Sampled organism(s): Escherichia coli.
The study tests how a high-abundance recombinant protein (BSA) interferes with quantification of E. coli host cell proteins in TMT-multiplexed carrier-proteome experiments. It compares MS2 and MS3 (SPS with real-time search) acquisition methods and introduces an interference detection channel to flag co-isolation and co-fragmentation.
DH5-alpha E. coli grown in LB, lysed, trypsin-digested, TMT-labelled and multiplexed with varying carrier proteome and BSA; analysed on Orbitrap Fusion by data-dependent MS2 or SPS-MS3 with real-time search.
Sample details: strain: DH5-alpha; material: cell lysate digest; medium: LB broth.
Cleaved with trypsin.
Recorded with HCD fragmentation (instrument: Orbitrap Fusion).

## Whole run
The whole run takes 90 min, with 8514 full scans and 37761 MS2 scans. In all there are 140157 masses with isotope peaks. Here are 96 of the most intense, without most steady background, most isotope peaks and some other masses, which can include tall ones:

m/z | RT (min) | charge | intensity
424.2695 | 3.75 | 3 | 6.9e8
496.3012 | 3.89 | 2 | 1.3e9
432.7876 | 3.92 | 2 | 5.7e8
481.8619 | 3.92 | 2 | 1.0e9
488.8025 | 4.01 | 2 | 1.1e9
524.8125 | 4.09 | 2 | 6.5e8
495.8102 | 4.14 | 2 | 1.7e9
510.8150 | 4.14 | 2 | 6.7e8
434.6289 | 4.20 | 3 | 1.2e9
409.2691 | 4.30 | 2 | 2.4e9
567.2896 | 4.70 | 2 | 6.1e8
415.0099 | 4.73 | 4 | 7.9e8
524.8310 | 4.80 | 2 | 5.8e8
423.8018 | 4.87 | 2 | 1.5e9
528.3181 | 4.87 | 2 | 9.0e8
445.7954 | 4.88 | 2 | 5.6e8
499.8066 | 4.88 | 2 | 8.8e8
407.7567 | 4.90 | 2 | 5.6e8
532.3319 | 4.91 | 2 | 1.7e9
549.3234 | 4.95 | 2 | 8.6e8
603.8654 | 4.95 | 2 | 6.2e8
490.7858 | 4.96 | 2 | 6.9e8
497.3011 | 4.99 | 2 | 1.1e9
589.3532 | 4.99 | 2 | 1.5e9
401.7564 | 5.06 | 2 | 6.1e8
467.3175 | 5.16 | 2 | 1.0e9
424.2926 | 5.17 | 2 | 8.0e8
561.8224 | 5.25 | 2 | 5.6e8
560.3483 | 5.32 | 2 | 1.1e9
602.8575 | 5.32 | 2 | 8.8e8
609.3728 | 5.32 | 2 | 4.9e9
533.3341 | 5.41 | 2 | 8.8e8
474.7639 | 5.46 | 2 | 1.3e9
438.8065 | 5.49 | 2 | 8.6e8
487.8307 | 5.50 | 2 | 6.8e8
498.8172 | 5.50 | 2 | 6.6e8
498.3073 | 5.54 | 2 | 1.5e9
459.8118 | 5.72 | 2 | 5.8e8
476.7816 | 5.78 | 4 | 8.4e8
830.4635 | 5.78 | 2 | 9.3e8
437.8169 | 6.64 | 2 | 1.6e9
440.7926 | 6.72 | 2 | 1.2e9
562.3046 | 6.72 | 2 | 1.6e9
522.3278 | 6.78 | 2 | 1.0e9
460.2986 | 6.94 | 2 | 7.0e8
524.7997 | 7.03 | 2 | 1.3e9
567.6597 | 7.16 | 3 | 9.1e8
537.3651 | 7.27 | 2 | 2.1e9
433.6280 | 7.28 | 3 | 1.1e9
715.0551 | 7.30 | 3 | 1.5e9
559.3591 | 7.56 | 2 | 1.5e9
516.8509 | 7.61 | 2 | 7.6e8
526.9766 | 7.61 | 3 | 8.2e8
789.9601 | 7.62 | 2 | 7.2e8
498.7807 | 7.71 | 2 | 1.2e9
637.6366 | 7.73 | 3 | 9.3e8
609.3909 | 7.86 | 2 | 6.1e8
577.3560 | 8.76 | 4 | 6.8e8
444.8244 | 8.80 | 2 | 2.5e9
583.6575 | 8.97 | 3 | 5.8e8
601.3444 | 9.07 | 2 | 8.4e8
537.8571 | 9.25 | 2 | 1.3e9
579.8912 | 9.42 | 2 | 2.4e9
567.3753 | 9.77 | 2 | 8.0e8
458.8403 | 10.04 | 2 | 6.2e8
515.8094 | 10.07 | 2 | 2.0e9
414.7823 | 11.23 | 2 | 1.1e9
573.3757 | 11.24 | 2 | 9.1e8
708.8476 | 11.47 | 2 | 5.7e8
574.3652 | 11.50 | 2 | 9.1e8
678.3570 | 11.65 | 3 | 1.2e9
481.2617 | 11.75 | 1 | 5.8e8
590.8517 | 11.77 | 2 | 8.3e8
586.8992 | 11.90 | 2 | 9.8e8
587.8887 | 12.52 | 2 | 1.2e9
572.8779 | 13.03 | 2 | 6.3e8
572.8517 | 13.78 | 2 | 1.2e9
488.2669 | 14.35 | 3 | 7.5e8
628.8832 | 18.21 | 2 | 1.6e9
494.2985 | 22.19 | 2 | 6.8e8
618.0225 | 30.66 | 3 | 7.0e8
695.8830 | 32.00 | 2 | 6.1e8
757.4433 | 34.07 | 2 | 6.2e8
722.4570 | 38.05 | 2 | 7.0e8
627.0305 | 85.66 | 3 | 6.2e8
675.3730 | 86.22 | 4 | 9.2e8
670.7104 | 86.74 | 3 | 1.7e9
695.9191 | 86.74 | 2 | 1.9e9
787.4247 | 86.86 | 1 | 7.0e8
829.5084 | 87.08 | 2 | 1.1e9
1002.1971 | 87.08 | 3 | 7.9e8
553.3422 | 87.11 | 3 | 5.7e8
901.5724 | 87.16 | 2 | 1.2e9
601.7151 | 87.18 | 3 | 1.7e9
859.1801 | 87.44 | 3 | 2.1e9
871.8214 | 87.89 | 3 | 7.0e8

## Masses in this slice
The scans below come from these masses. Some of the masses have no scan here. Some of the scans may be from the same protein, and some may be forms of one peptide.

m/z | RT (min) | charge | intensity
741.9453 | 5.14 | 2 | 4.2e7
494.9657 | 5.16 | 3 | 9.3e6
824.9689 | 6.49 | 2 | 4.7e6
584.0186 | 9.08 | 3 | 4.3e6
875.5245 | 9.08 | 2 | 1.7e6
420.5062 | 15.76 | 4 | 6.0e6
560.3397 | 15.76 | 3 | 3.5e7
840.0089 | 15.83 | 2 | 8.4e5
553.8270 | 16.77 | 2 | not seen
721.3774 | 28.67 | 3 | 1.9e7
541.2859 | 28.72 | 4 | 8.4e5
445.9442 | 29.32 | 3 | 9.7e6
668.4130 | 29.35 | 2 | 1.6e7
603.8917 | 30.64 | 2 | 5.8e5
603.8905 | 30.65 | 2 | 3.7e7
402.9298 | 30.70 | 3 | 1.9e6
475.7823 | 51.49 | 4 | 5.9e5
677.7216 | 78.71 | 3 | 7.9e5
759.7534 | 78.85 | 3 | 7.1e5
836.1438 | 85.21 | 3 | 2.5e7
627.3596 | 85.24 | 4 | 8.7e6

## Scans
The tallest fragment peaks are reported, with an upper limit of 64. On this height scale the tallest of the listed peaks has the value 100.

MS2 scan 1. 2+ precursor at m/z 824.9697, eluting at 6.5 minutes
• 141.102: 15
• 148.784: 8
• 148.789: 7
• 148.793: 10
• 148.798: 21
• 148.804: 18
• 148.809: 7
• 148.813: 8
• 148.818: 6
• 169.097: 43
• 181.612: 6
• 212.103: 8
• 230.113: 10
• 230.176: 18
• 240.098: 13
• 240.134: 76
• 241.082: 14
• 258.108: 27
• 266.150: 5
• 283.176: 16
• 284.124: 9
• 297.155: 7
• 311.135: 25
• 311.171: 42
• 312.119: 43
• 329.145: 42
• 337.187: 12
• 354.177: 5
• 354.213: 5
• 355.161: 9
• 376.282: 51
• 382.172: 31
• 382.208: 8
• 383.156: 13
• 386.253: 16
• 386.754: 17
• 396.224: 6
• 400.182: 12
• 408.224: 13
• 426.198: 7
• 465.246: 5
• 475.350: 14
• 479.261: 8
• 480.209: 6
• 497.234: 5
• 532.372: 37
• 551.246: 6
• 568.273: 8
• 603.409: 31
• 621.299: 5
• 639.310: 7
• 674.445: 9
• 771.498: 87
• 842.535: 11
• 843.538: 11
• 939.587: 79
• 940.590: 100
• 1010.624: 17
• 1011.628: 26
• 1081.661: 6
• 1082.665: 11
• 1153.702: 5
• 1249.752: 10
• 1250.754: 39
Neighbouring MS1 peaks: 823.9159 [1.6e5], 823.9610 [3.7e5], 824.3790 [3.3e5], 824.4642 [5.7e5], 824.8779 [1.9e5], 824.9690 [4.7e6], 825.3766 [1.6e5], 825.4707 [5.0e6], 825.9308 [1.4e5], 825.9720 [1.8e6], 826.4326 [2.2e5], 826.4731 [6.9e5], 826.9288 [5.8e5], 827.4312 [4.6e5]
Fragment annotation: y1 +K[TMT6plex] = 376.282; y2 +V = 475.350; y3 +G = 532.372; y4 +A = 603.409; y5 +A = 674.445; y6 +P = 771.498; y7 +A = 842.535; y8 +P = 939.587; y9 +A = 1010.624; y10 +A = 1081.661; y12 +PA = 1249.752; b2 +QE = 258.108; b3 +A = 329.145; b4 +A = 400.182; b5 +P = 497.234; b6 +A = 568.273; b7 +A = 639.310; b2-H2O = 240.098; b2-NH3 = 241.082; b3-H2O = 311.135; b3-NH3 = 312.119; b4-H2O = 382.172; b4-NH3 = 383.156; b5-NH3 = 480.209; b6-NH3 = 551.246; b7-H2O = 621.299; a2 = 230.113; int(AP-CO) = 141.102; int(AP) = 169.097; int(AAP) = 240.134; int(PAP) = 266.150; int(PAAG) = 297.155; int(AAPA) = 311.171; int(APAP) = 337.187; int(PAAGV) = 396.224; int(PAAAP) = 408.224; int(PAPAAG) = 465.246; int(PAAAPA) = 479.261; y7 isotope = 843.538
Match: QEAAPAAAPAPAAGVK[TMT6plex] (confidence 99%)
From: Dihydrolipoyllysine-residue acetyltransferase component of pyruvate dehydrogenase complex (aceF, P06959)

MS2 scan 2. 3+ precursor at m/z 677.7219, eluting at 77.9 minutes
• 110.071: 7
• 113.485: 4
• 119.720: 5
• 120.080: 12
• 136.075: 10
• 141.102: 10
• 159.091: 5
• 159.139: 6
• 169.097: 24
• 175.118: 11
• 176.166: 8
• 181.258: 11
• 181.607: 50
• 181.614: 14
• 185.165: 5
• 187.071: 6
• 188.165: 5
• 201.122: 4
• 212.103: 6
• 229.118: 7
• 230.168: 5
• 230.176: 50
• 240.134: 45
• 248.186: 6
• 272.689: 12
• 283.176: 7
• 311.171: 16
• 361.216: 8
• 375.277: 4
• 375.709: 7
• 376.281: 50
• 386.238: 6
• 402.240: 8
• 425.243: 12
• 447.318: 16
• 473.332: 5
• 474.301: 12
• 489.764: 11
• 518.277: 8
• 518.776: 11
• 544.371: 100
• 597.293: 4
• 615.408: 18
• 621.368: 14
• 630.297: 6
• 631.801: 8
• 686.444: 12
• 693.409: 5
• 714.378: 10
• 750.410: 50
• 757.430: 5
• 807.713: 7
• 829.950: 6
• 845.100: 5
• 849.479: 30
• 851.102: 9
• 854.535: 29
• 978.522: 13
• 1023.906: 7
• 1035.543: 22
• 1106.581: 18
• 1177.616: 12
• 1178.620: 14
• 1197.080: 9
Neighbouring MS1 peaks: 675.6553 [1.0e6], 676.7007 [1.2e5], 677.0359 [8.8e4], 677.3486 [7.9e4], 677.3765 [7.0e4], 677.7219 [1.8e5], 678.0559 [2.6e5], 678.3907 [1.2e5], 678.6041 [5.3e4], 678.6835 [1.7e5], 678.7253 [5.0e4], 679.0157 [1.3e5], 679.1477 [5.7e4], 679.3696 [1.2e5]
Fragment annotation: y1 +K[TMT6plex] = 376.281; y2 +A = 447.318; y3 +P = 544.371; y3++ = 272.689; y4 +A = 615.408; y5 +A = 686.444; y7 +PA = 854.535; b1 +[TMT6plex]-M = 361.216; b2 +I = 474.301; b3 +F = 621.368; b4 +E = 750.410; b5 +V = 849.479; b6 +E = 978.522; b7 +G = 1035.543; b8 +A = 1106.581; b9 +A = 1177.616; int(AP-CO) = 141.102; int(AP) = 169.097; int(EG) = 187.071; int(AAP) = 240.134; int(AAPA) = 311.171; imm(F) = 120.080; b9 isotope = 1178.620
Match: [TMT6plex]-MIFEVEGAAPAAAPAK[TMT6plex] (confidence 99%)
From: Dihydrolipoyllysine-residue acetyltransferase component of pyruvate dehydrogenase complex (aceF, P06959)

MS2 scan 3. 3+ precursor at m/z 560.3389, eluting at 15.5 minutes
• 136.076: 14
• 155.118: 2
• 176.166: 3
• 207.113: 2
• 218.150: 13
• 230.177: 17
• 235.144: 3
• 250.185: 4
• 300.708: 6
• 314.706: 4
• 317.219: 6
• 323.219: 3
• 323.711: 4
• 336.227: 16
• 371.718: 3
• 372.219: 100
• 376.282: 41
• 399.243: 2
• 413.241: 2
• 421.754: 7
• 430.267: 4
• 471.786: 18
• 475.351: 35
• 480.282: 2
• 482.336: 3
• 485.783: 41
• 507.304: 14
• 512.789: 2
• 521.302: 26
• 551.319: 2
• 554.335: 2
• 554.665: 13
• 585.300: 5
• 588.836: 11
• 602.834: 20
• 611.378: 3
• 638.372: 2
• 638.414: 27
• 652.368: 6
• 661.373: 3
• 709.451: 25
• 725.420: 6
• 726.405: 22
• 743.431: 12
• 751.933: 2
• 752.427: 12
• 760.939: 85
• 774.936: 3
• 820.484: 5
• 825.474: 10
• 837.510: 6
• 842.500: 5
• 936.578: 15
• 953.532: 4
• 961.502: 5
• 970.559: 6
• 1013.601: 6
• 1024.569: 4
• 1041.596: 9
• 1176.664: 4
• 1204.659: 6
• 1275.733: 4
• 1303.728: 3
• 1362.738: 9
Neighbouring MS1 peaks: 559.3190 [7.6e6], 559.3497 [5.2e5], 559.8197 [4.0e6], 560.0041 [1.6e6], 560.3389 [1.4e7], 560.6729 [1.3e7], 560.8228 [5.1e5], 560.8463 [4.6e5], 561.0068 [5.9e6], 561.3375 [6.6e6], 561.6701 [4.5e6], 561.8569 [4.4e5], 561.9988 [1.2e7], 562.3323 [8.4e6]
Fragment annotation: y1 +K[TMT6plex] = 376.282; y2 +V = 475.351; y3 +Y = 638.414; y4 +A = 709.451; y5 +Q = 837.510; y6 +V = 936.578; b2++ +[TMT6plex]-LR = 250.185; b3++ +E = 314.706; b4 +D = 743.431; b4++ = 372.219; b5 +V = 842.500; b5++ = 421.754; b6 +Q = 970.559; b6++ = 485.783; b7 +A = 1041.596; b7++ = 521.302; b8 +Y = 1204.659; b8++ = 602.834; b9 +V = 1303.728; b9++ = 652.368; y5-NH3 = 820.484; b2-NH3 = 482.336; b3-NH3 = 611.378; b4-H2O = 725.420; b4-NH3 = 726.405; b5-NH3 = 825.474; b5-NH3++ = 413.241; b6-NH3 = 953.532; b7-NH3 = 1024.569; b7-NH3++ = 512.789; a7 = 1013.601; a8 = 1176.664; a9 = 1275.733; precursor-H2O+++ = 554.335; precursor-NH3+++ = 554.665; imm(Y) = 136.076
Match: [TMT6plex]-LREDVQAYVK[TMT6plex] (confidence 99%)
From: Dihydrolipoyllysine-residue acetyltransferase component of pyruvate dehydrogenase complex (aceF, P06959)

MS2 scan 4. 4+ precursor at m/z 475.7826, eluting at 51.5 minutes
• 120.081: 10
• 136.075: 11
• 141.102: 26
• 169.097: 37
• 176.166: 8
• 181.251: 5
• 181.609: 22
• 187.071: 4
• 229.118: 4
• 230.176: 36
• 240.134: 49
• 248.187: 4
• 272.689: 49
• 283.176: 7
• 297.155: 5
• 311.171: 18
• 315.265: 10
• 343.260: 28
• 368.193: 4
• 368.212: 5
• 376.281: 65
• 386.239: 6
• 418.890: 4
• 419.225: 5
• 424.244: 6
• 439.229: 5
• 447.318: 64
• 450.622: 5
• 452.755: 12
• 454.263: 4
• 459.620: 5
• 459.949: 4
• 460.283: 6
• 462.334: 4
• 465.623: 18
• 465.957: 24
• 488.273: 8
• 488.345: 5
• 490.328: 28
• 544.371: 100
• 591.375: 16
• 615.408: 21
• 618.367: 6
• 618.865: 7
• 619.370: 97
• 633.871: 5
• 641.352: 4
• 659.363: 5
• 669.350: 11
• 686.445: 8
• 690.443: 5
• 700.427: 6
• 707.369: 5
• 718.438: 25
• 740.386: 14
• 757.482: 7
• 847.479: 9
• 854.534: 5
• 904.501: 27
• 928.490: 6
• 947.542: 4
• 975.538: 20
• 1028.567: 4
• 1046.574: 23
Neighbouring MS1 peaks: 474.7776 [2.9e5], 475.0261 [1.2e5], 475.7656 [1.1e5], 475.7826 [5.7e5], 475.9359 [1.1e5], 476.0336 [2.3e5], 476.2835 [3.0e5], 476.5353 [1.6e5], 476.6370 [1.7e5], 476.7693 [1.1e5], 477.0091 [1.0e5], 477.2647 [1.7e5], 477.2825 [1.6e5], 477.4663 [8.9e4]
Against scan 2, this peptide measures about 131.04 Da lighter. Recurring here: that scan's y1, y2, y3, y3++, y4, y5 and y7. Shifted by that mass: scan 2's b2 to 343.260 (b1 here), b3 to 490.328 (b2 here), b4 to 619.370 (b3 here), b5 to 718.438 (b4 here), b6 to 847.479 (b5 here).
Fragment annotation: y1 +K[TMT6plex] = 376.281; y2 +A = 447.318; y3 +P = 544.371; y3++ = 272.689; y4 +A = 615.408; y5 +A = 686.445; y6 +A = 757.482; y7 +P = 854.534; b1 +[TMT6plex]-I = 343.260; b2 +F = 490.328; b3 +E = 619.370; b4 +V = 718.438; b5 +E = 847.479; b6 +G = 904.501; b7 +A = 975.538; b8 +A = 1046.574; b4-H2O = 700.427; b8-H2O = 1028.567; a1 = 315.265; a2 = 462.334; a3 = 591.375; a4 = 690.443; a7 = 947.542; int(AP-CO) = 141.102; int(AP) = 169.097; int(EG) = 187.071; int(EV) = 229.118; int(AAP) = 240.134; int(AAPA) = 311.171; imm(F) = 120.081
Match: [TMT6plex]-IFEVEGAAPAAAPAK[TMT6plex] (confidence 99%)
From: Dihydrolipoyllysine-residue acetyltransferase component of pyruvate dehydrogenase complex (aceF, P06959)

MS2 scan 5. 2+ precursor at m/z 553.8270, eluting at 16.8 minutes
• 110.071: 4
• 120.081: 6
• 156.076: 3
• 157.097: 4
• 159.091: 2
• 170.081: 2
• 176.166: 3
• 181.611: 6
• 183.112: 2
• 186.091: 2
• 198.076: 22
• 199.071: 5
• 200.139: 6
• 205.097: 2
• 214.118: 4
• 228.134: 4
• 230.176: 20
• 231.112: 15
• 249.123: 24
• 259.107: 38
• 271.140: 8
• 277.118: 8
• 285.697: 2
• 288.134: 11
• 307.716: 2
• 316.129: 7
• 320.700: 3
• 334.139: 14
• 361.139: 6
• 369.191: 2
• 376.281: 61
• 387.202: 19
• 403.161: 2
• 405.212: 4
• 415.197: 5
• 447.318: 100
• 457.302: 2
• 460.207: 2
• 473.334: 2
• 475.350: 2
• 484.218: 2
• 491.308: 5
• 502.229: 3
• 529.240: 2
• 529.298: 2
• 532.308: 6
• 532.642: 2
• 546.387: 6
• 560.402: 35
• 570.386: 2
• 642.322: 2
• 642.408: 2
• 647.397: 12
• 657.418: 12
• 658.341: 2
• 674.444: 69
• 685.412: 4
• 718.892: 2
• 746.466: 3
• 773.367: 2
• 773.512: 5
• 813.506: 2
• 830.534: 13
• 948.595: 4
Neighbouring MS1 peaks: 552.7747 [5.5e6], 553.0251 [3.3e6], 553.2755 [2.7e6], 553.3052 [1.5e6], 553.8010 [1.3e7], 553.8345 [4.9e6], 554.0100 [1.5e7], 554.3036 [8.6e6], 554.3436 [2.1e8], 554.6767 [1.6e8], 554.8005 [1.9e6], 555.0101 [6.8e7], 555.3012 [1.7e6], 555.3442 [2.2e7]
Fragment annotation: y1 +K[TMT6plex] = 376.281; y2 +A = 447.318; y3 +L = 560.402; y4 +N = 674.444; y5 +V = 773.512; y6 +G = 830.534; b2 +EF = 277.118; b3 +G = 334.139; y4-NH3 = 657.418; y6-NH3 = 813.506; b2-H2O = 259.107; b3-H2O = 316.129; b4-H2O = 415.197; b5-H2O = 529.240; b6-H2O = 642.322; a2 = 249.123; int(GV) = 157.097; int(NL-CO) = 200.139; int(FG) = 205.097; int(VN) = 214.118; int(NL) = 228.134; int(GVN) = 271.140; imm(F) = 120.081
Match: EFGVNLAK[TMT6plex] (confidence 99%)
From: Dihydrolipoyllysine-residue acetyltransferase component of pyruvate dehydrogenase complex (aceF, P06959)

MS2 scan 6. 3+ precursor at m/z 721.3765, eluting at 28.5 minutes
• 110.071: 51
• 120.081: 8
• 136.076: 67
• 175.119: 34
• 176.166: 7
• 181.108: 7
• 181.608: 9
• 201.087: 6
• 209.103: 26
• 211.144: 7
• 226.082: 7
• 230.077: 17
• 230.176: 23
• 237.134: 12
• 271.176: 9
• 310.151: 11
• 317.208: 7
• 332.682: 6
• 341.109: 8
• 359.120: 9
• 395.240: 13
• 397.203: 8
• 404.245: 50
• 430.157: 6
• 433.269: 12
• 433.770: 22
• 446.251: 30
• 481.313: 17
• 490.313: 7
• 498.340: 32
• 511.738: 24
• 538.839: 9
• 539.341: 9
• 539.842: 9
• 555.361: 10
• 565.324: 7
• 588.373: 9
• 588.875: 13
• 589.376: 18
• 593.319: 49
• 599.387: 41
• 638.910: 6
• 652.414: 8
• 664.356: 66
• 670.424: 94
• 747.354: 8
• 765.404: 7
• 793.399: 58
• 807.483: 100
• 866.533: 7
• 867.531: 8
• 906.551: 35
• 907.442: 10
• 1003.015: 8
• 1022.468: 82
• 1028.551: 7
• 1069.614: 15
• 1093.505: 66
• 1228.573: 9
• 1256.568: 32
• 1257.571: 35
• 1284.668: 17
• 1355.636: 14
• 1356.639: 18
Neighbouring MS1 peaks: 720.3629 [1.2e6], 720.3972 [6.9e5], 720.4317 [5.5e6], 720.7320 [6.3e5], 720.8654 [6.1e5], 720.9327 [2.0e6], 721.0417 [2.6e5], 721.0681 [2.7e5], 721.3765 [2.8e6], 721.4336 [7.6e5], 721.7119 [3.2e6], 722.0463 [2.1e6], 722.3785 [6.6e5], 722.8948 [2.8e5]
Fragment annotation: y1 +R = 175.119; y4 +PLI = 498.340; y5 +T = 599.387; y6 +A = 670.424; y7 +H = 807.483; y7++ = 404.245; y8 +V = 906.551; y9 +Y = 1069.614; b1 +[TMT6plex]-S = 317.208; b2 +E = 446.251; b3 +F = 593.319; b4 +A = 664.356; b5 +E = 793.399; b6 +N = 907.442; b7 +D = 1022.468; b8 +A = 1093.505; b9 +Y = 1256.568; b10 +V = 1355.636; y2-NH3 = 271.176; y4-NH3 = 481.313; y6-H2O = 652.414; y7-H2O++ = 395.240; a3 = 565.324; a5 = 765.404; a9 = 1228.573; int(HA-CO) = 181.108; int(AE) = 201.087; int(HA) = 209.103; int(PL) = 211.144; int(ND) = 230.077; int(VH) = 237.134; int(HAT) = 310.151; int(END-H2O) = 341.109; int(END) = 359.120; int(AEND) = 430.157; imm(H) = 110.071; imm(F) = 120.081; imm(Y) = 136.076; b9 isotope = 1257.571; b10 isotope = 1356.639
Match: [TMT6plex]-SEFAENDAYVHATPLIR (confidence 99%)
From: Dihydrolipoyllysine-residue acetyltransferase component of pyruvate dehydrogenase complex (aceF, P06959)

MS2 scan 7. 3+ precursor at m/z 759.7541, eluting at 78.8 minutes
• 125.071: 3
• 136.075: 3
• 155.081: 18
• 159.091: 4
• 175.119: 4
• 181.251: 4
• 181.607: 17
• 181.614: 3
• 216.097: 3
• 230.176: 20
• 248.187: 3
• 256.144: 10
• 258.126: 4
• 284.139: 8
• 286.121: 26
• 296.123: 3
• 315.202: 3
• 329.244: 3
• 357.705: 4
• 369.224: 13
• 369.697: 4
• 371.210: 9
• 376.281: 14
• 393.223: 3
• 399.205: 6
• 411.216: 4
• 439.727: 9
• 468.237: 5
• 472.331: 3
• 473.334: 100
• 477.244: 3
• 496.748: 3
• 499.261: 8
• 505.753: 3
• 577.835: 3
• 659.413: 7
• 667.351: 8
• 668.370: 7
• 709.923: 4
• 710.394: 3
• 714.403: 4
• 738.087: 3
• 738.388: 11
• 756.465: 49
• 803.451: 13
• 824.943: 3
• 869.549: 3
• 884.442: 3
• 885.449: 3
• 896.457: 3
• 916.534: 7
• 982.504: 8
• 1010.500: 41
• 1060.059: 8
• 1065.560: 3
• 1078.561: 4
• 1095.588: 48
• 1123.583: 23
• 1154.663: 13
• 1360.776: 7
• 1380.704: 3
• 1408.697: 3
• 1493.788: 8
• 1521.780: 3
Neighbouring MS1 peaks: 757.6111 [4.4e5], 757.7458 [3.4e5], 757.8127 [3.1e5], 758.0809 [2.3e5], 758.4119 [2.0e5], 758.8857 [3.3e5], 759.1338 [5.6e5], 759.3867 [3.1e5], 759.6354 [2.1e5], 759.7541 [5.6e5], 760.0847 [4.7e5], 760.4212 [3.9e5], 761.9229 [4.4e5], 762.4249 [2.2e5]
Fragment annotation: y3 +WPK[TMT6plex] = 659.413; y4 +P = 756.465; y5 +L = 869.549; y8 +PGM = 1154.663; y8++ = 577.835; b5 = 499.261; b7 +PA = 667.351; b8 +A = 738.388; b8++ = 369.697; b10 +TG = 896.457; b11++ +G = 477.244; b12 +G = 1010.500; b12++ = 505.753; b13 +I = 1123.583; b16 +PGM = 1408.697; b17 +L = 1521.780; b9-H2O++ = 411.216; b10-H2O++ = 439.727; b11-H2O++ = 468.237; b12-H2O++ = 496.748; a8 = 710.394; a12 = 982.504; a13 = 1095.588; a16 = 1380.704; a17 = 1493.788; int(PG) = 155.081; int(TGG) = 216.097; int(PW-CO) = 256.144; int(PW) = 284.139; int(PGM) = 286.121; int(IPGM) = 399.205; imm(W) = 159.091
Match: RAEAAPAATGGGIPGMLPWPK[TMT6plex] (confidence 99%)
From: Dihydrolipoyllysine-residue acetyltransferase component of pyruvate dehydrogenase complex (aceF, P06959)

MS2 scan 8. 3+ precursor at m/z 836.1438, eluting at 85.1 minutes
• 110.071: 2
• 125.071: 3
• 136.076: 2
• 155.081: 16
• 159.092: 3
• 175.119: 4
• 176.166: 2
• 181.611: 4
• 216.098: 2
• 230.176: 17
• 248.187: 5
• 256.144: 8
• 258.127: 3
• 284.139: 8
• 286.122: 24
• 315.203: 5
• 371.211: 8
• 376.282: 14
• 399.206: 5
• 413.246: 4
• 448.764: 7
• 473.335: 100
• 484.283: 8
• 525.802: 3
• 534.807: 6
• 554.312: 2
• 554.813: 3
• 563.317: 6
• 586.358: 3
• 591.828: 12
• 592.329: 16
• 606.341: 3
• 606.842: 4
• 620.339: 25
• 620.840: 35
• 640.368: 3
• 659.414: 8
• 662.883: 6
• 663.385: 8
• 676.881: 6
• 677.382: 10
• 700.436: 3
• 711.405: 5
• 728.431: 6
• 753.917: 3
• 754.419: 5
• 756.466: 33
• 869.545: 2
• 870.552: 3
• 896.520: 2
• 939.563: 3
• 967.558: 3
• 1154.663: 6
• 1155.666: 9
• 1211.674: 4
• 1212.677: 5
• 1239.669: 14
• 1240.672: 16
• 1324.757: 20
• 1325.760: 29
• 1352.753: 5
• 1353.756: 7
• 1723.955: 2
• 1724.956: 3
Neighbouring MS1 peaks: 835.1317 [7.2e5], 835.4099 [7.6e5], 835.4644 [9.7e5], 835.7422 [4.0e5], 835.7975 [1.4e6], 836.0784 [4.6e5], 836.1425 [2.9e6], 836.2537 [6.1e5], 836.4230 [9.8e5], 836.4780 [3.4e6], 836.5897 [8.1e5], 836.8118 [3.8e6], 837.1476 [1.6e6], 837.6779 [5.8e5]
Compared with scan 7, the neutral mass is about 229.17 Da heavier. Shared peaks include that scan's y3, y4, y5 and y8. Moved by the same mass, divided by the ion's charge: scan 7's b5 to 728.431, b7 to 896.520, b8 to 967.558, b8++ to 484.283, b11++ to 591.828.
Fragment annotation: y1 +K[TMT6plex] = 376.282; y2 +P = 473.335; y3 +W = 659.414; y4 +P = 756.466; y5 +L = 869.545; y8 +PGM = 1154.663; y10 +GI = 1324.757; y10++ = 662.883; b3 +[TMT6plex]-RAE = 586.358; b5 +AA = 728.431; b6++ +P = 413.246; b7 +A = 896.520; b7++ = 448.764; b8 +A = 967.558; b8++ = 484.283; b9++ +T = 534.807; b10++ +G = 563.317; b11++ +G = 591.828; b12 +G = 1239.669; b12++ = 620.339; b13 +I = 1352.753; b13++ = 676.881; b15++ +PG = 753.917; b4-NH3 = 640.368; b5-NH3 = 711.405; b9-H2O++ = 525.802; b10-H2O++ = 554.312; a5 = 700.436; a8 = 939.563; a12 = 1211.674; int(PG) = 155.081; int(TGG) = 216.098; int(PW-CO) = 256.144; int(PW) = 284.139; int(PGM) = 286.122; int(IPGM) = 399.206; imm(W) = 159.092; b10-H2O++ isotope = 554.813; b11++ isotope = 592.329; b12++ isotope = 620.840; y10++ isotope = 663.385; b13++ isotope = 677.382; b15++ isotope = 754.419; y5 isotope = 870.552; a12 isotope = 1212.677; b12 isotope = 1240.672; y10 isotope = 1325.760; b13 isotope = 1353.756
Match: [TMT6plex]-RAEAAPAATGGGIPGMLPWPK[TMT6plex] (confidence 99%)
From: Dihydrolipoyllysine-residue acetyltransferase component of pyruvate dehydrogenase complex (aceF, P06959)

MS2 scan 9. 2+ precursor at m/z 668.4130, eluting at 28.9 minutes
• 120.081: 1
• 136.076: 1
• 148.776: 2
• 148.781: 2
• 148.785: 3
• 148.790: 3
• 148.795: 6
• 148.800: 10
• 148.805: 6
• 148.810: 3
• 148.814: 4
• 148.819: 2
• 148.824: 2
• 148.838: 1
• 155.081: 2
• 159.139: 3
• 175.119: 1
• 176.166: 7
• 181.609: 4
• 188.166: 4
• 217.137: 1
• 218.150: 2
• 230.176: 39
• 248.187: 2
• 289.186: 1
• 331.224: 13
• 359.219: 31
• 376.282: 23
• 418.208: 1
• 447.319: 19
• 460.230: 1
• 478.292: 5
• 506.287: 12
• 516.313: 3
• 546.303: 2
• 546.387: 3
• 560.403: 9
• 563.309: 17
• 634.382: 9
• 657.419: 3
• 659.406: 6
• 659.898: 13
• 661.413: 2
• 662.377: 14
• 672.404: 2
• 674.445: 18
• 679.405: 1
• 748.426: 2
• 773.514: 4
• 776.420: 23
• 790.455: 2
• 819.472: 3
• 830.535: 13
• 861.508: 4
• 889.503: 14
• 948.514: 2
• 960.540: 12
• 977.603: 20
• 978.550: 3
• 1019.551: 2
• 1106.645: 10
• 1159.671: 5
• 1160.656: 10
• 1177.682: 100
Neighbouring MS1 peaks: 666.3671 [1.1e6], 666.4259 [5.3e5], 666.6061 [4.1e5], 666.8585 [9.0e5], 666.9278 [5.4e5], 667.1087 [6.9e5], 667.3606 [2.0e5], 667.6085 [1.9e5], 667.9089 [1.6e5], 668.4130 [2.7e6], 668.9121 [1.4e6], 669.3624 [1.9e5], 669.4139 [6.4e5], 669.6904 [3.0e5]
Compared with scan 5, this peptide measures about 229.17 Da heavier. Recurring here: scan 5's y1, y2, y3, y4, y5 and y6. Shifted by that mass: scan 5's b2 to 506.287, b3 to 563.309.
Fragment annotation: y1 +K[TMT6plex] = 376.282; y2 +A = 447.319; y3 +L = 560.403; y4 +N = 674.445; y5 +V = 773.514; y6 +G = 830.535; y7 +F = 977.603; b1 +[TMT6plex]-E = 359.219; b2 +F = 506.287; b3 +G = 563.309; b4 +V = 662.377; b5 +N = 776.420; b6 +L = 889.503; b7 +A = 960.540; y4-NH3 = 657.419; a1 = 331.224; a2 = 478.292; a4 = 634.382; a5 = 748.426; a6 = 861.508; precursor-H2O++ = 659.406; precursor-NH3++ = 659.898; imm(F) = 120.081
Match: [TMT6plex]-EFGVNLAK[TMT6plex] (confidence 99%)
From: Dihydrolipoyllysine-residue acetyltransferase component of pyruvate dehydrogenase complex (aceF, P06959)

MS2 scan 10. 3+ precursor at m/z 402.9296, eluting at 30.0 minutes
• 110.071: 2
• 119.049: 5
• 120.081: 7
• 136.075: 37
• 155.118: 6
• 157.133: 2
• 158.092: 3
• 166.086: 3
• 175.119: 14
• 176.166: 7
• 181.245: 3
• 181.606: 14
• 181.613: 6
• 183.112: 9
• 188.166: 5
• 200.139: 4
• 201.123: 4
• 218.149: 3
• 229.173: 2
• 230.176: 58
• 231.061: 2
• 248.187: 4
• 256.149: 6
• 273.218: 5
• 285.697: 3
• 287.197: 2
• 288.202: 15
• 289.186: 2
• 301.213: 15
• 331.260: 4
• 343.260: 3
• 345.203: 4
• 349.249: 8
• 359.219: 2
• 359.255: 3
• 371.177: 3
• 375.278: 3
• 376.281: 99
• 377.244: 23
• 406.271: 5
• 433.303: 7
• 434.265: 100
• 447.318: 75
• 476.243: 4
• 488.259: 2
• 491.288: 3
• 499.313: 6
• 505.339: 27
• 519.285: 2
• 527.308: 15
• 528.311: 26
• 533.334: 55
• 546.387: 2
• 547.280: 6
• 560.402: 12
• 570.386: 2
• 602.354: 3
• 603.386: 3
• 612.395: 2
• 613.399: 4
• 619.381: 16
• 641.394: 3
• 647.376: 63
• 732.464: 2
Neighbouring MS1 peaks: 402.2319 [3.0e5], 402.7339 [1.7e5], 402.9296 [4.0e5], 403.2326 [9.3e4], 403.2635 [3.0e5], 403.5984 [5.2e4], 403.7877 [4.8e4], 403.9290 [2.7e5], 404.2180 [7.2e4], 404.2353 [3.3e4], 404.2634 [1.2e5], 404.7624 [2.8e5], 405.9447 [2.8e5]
Relative to scan 5, this peptide measures about 100.13 Da heavier. Shared peaks include scan 5's y1, y2 and y3. Shifted by that mass: scan 5's b2 to 377.244 (b1 here), b3 to 434.265 (b2 here).
Fragment annotation: y1 +K[TMT6plex] = 376.281; y2 +A = 447.318; y3 +L = 560.402; b1 +[TMT6plex]-F = 377.244; b2 +G = 434.265; b3 +V = 533.334; b4 +N = 647.376; y1-NH3 = 359.255; a1 = 349.249; a2 = 406.271; a3 = 505.339; a4 = 619.381; imm(F) = 120.081
Match: [TMT6plex]-FGVNLAK[TMT6plex] (confidence 99%)
From: Dihydrolipoyllysine-residue acetyltransferase component of pyruvate dehydrogenase complex (aceF, P06959)

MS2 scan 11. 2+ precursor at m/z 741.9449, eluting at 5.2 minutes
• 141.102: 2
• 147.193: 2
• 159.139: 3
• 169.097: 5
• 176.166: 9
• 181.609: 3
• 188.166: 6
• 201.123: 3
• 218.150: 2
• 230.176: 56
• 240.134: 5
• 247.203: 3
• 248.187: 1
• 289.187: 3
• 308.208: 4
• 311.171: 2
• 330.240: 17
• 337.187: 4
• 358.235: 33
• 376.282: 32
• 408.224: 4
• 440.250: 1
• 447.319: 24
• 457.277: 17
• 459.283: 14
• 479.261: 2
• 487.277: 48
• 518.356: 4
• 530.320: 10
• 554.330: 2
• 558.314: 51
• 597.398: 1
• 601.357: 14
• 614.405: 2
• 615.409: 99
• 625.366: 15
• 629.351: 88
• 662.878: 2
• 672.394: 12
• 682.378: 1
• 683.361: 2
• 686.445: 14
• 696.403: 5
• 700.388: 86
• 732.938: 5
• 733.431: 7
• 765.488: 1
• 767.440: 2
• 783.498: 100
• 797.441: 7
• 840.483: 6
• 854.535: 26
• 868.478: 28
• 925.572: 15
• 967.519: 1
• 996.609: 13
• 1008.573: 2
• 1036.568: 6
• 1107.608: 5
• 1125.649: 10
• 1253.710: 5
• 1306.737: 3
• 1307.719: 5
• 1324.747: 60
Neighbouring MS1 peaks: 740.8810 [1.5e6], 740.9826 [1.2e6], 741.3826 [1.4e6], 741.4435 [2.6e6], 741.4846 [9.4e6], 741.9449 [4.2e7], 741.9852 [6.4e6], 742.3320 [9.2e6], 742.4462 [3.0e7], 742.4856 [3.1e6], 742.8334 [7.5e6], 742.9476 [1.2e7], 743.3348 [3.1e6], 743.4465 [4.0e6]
Fragment annotation: y1 +K[TMT6plex] = 376.282; y2 +A = 447.319; y3 +A = 518.356; y4 +P = 615.409; y5 +A = 686.445; y6 +P = 783.498; y7 +A = 854.535; y8 +A = 925.572; y9 +A = 996.609; y10 +E = 1125.649; b1 +[TMT6plex]-Q = 358.235; b2 +E = 487.277; b3 +A = 558.314; b4 +A = 629.351; b5 +A = 700.388; b6 +P = 797.441; b7 +A = 868.478; b9 +PA = 1036.568; b10 +A = 1107.608; y4-H2O = 597.398; y10-H2O++ = 554.330; b5-H2O = 682.378; b5-NH3 = 683.361; a1 = 330.240; a2 = 459.283; a3 = 530.320; a4 = 601.357; a5 = 672.394; a7 = 840.483; a9 = 1008.573; precursor-H2O++ = 732.938; precursor-NH3++ = 733.431; int(AP-CO) = 141.102; int(AP) = 169.097; int(AAP) = 240.134; int(AAAP) = 311.171; int(APAP) = 337.187
Match: [TMT6plex]-QEAAAPAPAAK[TMT6plex] (confidence 99%)
From: Dihydrolipoyllysine-residue acetyltransferase component of pyruvate dehydrogenase complex (aceF, P06959)

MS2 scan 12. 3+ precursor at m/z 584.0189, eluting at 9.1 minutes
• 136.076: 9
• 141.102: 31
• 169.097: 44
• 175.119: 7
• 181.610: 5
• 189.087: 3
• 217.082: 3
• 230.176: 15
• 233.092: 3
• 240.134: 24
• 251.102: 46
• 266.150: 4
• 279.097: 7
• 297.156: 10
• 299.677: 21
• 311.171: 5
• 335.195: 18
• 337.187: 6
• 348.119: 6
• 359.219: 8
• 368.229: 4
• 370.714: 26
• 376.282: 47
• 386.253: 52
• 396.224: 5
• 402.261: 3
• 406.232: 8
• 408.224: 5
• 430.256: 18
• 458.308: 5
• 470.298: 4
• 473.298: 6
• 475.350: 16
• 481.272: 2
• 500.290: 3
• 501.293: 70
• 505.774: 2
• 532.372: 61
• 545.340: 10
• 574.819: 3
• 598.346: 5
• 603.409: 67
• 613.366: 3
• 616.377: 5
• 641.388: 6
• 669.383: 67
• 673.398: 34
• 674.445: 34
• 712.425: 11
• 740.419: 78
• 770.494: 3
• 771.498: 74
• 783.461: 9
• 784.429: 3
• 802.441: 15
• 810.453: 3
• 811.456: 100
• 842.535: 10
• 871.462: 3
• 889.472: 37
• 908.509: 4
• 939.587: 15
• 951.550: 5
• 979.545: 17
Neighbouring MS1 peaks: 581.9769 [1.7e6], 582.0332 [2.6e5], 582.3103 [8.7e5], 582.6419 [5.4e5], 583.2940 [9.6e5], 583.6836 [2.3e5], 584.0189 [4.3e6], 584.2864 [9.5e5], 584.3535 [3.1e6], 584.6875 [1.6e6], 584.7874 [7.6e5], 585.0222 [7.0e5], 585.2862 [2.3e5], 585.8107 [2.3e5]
Relative to scan 1, this peptide measures about 101.11 Da heavier. Recurring here: scan 1's y1, y2, y3, y4, y5, y6, y7 and y8. Shifted by that mass: that scan's b2 to 359.219 (b1 here), b3 to 430.256 (b2 here), b4 to 501.293 (b3 here), b5 to 598.346 (b4 here), b6 to 669.383 (b5 here).
Fragment annotation: y1 +K[TMT6plex] = 376.282; y2 +V = 475.350; y3 +G = 532.372; y4 +A = 603.409; y5 +A = 674.445; y6 +P = 771.498; y6++ = 386.253; y7 +A = 842.535; y8 +P = 939.587; y8++ = 470.298; b1 +[TMT6plex]-E = 359.219; b2 +A = 430.256; b3 +A = 501.293; b4 +P = 598.346; b5 +A = 669.383; b6 +A = 740.419; b7 +A = 811.456; b8 +P = 908.509; b9 +A = 979.545; a2 = 402.261; a3 = 473.298; a5 = 641.388; a6 = 712.425; a7 = 783.461; a9 = 951.550; int(AP-CO) = 141.102; int(AP) = 169.097; int(AAP) = 240.134; int(PAP) = 266.150; int(PAAG) = 297.156; int(AAPA) = 311.171; int(APAP) = 337.187
Match: [TMT6plex]-EAAPAAAPAPAAGVK[TMT6plex] (confidence 99%)
From: Dihydrolipoyllysine-residue acetyltransferase component of pyruvate dehydrogenase complex (aceF, P06959)

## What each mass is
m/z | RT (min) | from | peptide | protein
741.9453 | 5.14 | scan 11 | [TMT6plex]-QEAAAPAPAAK[TMT6plex] | aceF
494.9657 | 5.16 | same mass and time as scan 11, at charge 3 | [TMT6plex]-QEAAAPAPAAK[TMT6plex] | aceF
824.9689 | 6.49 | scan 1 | QEAAPAAAPAPAAGVK[TMT6plex] | aceF
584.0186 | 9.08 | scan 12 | [TMT6plex]-EAAPAAAPAPAAGVK[TMT6plex] | aceF
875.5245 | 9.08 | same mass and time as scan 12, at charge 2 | [TMT6plex]-EAAPAAAPAPAAGVK[TMT6plex] | aceF
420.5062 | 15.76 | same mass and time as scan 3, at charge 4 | [TMT6plex]-LREDVQAYVK[TMT6plex] | aceF
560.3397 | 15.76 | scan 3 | [TMT6plex]-LREDVQAYVK[TMT6plex] | aceF
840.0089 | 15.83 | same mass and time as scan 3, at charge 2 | [TMT6plex]-LREDVQAYVK[TMT6plex] | aceF
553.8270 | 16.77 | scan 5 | EFGVNLAK[TMT6plex] | aceF
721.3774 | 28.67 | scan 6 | [TMT6plex]-SEFAENDAYVHATPLIR | aceF
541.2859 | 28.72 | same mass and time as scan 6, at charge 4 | [TMT6plex]-SEFAENDAYVHATPLIR | aceF
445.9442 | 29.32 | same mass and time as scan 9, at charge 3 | [TMT6plex]-EFGVNLAK[TMT6plex] | aceF
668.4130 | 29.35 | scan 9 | [TMT6plex]-EFGVNLAK[TMT6plex] | aceF
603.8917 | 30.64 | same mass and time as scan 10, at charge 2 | [TMT6plex]-FGVNLAK[TMT6plex] | aceF
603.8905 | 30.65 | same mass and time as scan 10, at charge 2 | [TMT6plex]-FGVNLAK[TMT6plex] | aceF
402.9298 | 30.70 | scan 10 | [TMT6plex]-FGVNLAK[TMT6plex] | aceF
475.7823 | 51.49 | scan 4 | [TMT6plex]-IFEVEGAAPAAAPAK[TMT6plex] | aceF
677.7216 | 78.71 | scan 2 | [TMT6plex]-MIFEVEGAAPAAAPAK[TMT6plex] | aceF
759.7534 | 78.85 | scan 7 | RAEAAPAATGGGIPGMLPWPK[TMT6plex] | aceF
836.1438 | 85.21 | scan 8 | [TMT6plex]-RAEAAPAATGGGIPGMLPWPK[TMT6plex] | aceF
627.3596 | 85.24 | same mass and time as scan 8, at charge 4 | [TMT6plex]-RAEAAPAATGGGIPGMLPWPK[TMT6plex] | aceF

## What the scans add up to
- Scans 1, 2, 3, 4, 5, 6, 7, 8, 9, 10, 11 and 12: 10 peptides of Dihydrolipoyllysine-residue acetyltransferase component of pyruvate dehydrogenase complex (aceF, P06959). These scans cover residues 192-207, 276-302, 318-334, 339-346, 357-366 and 371-391 of its 630 residues.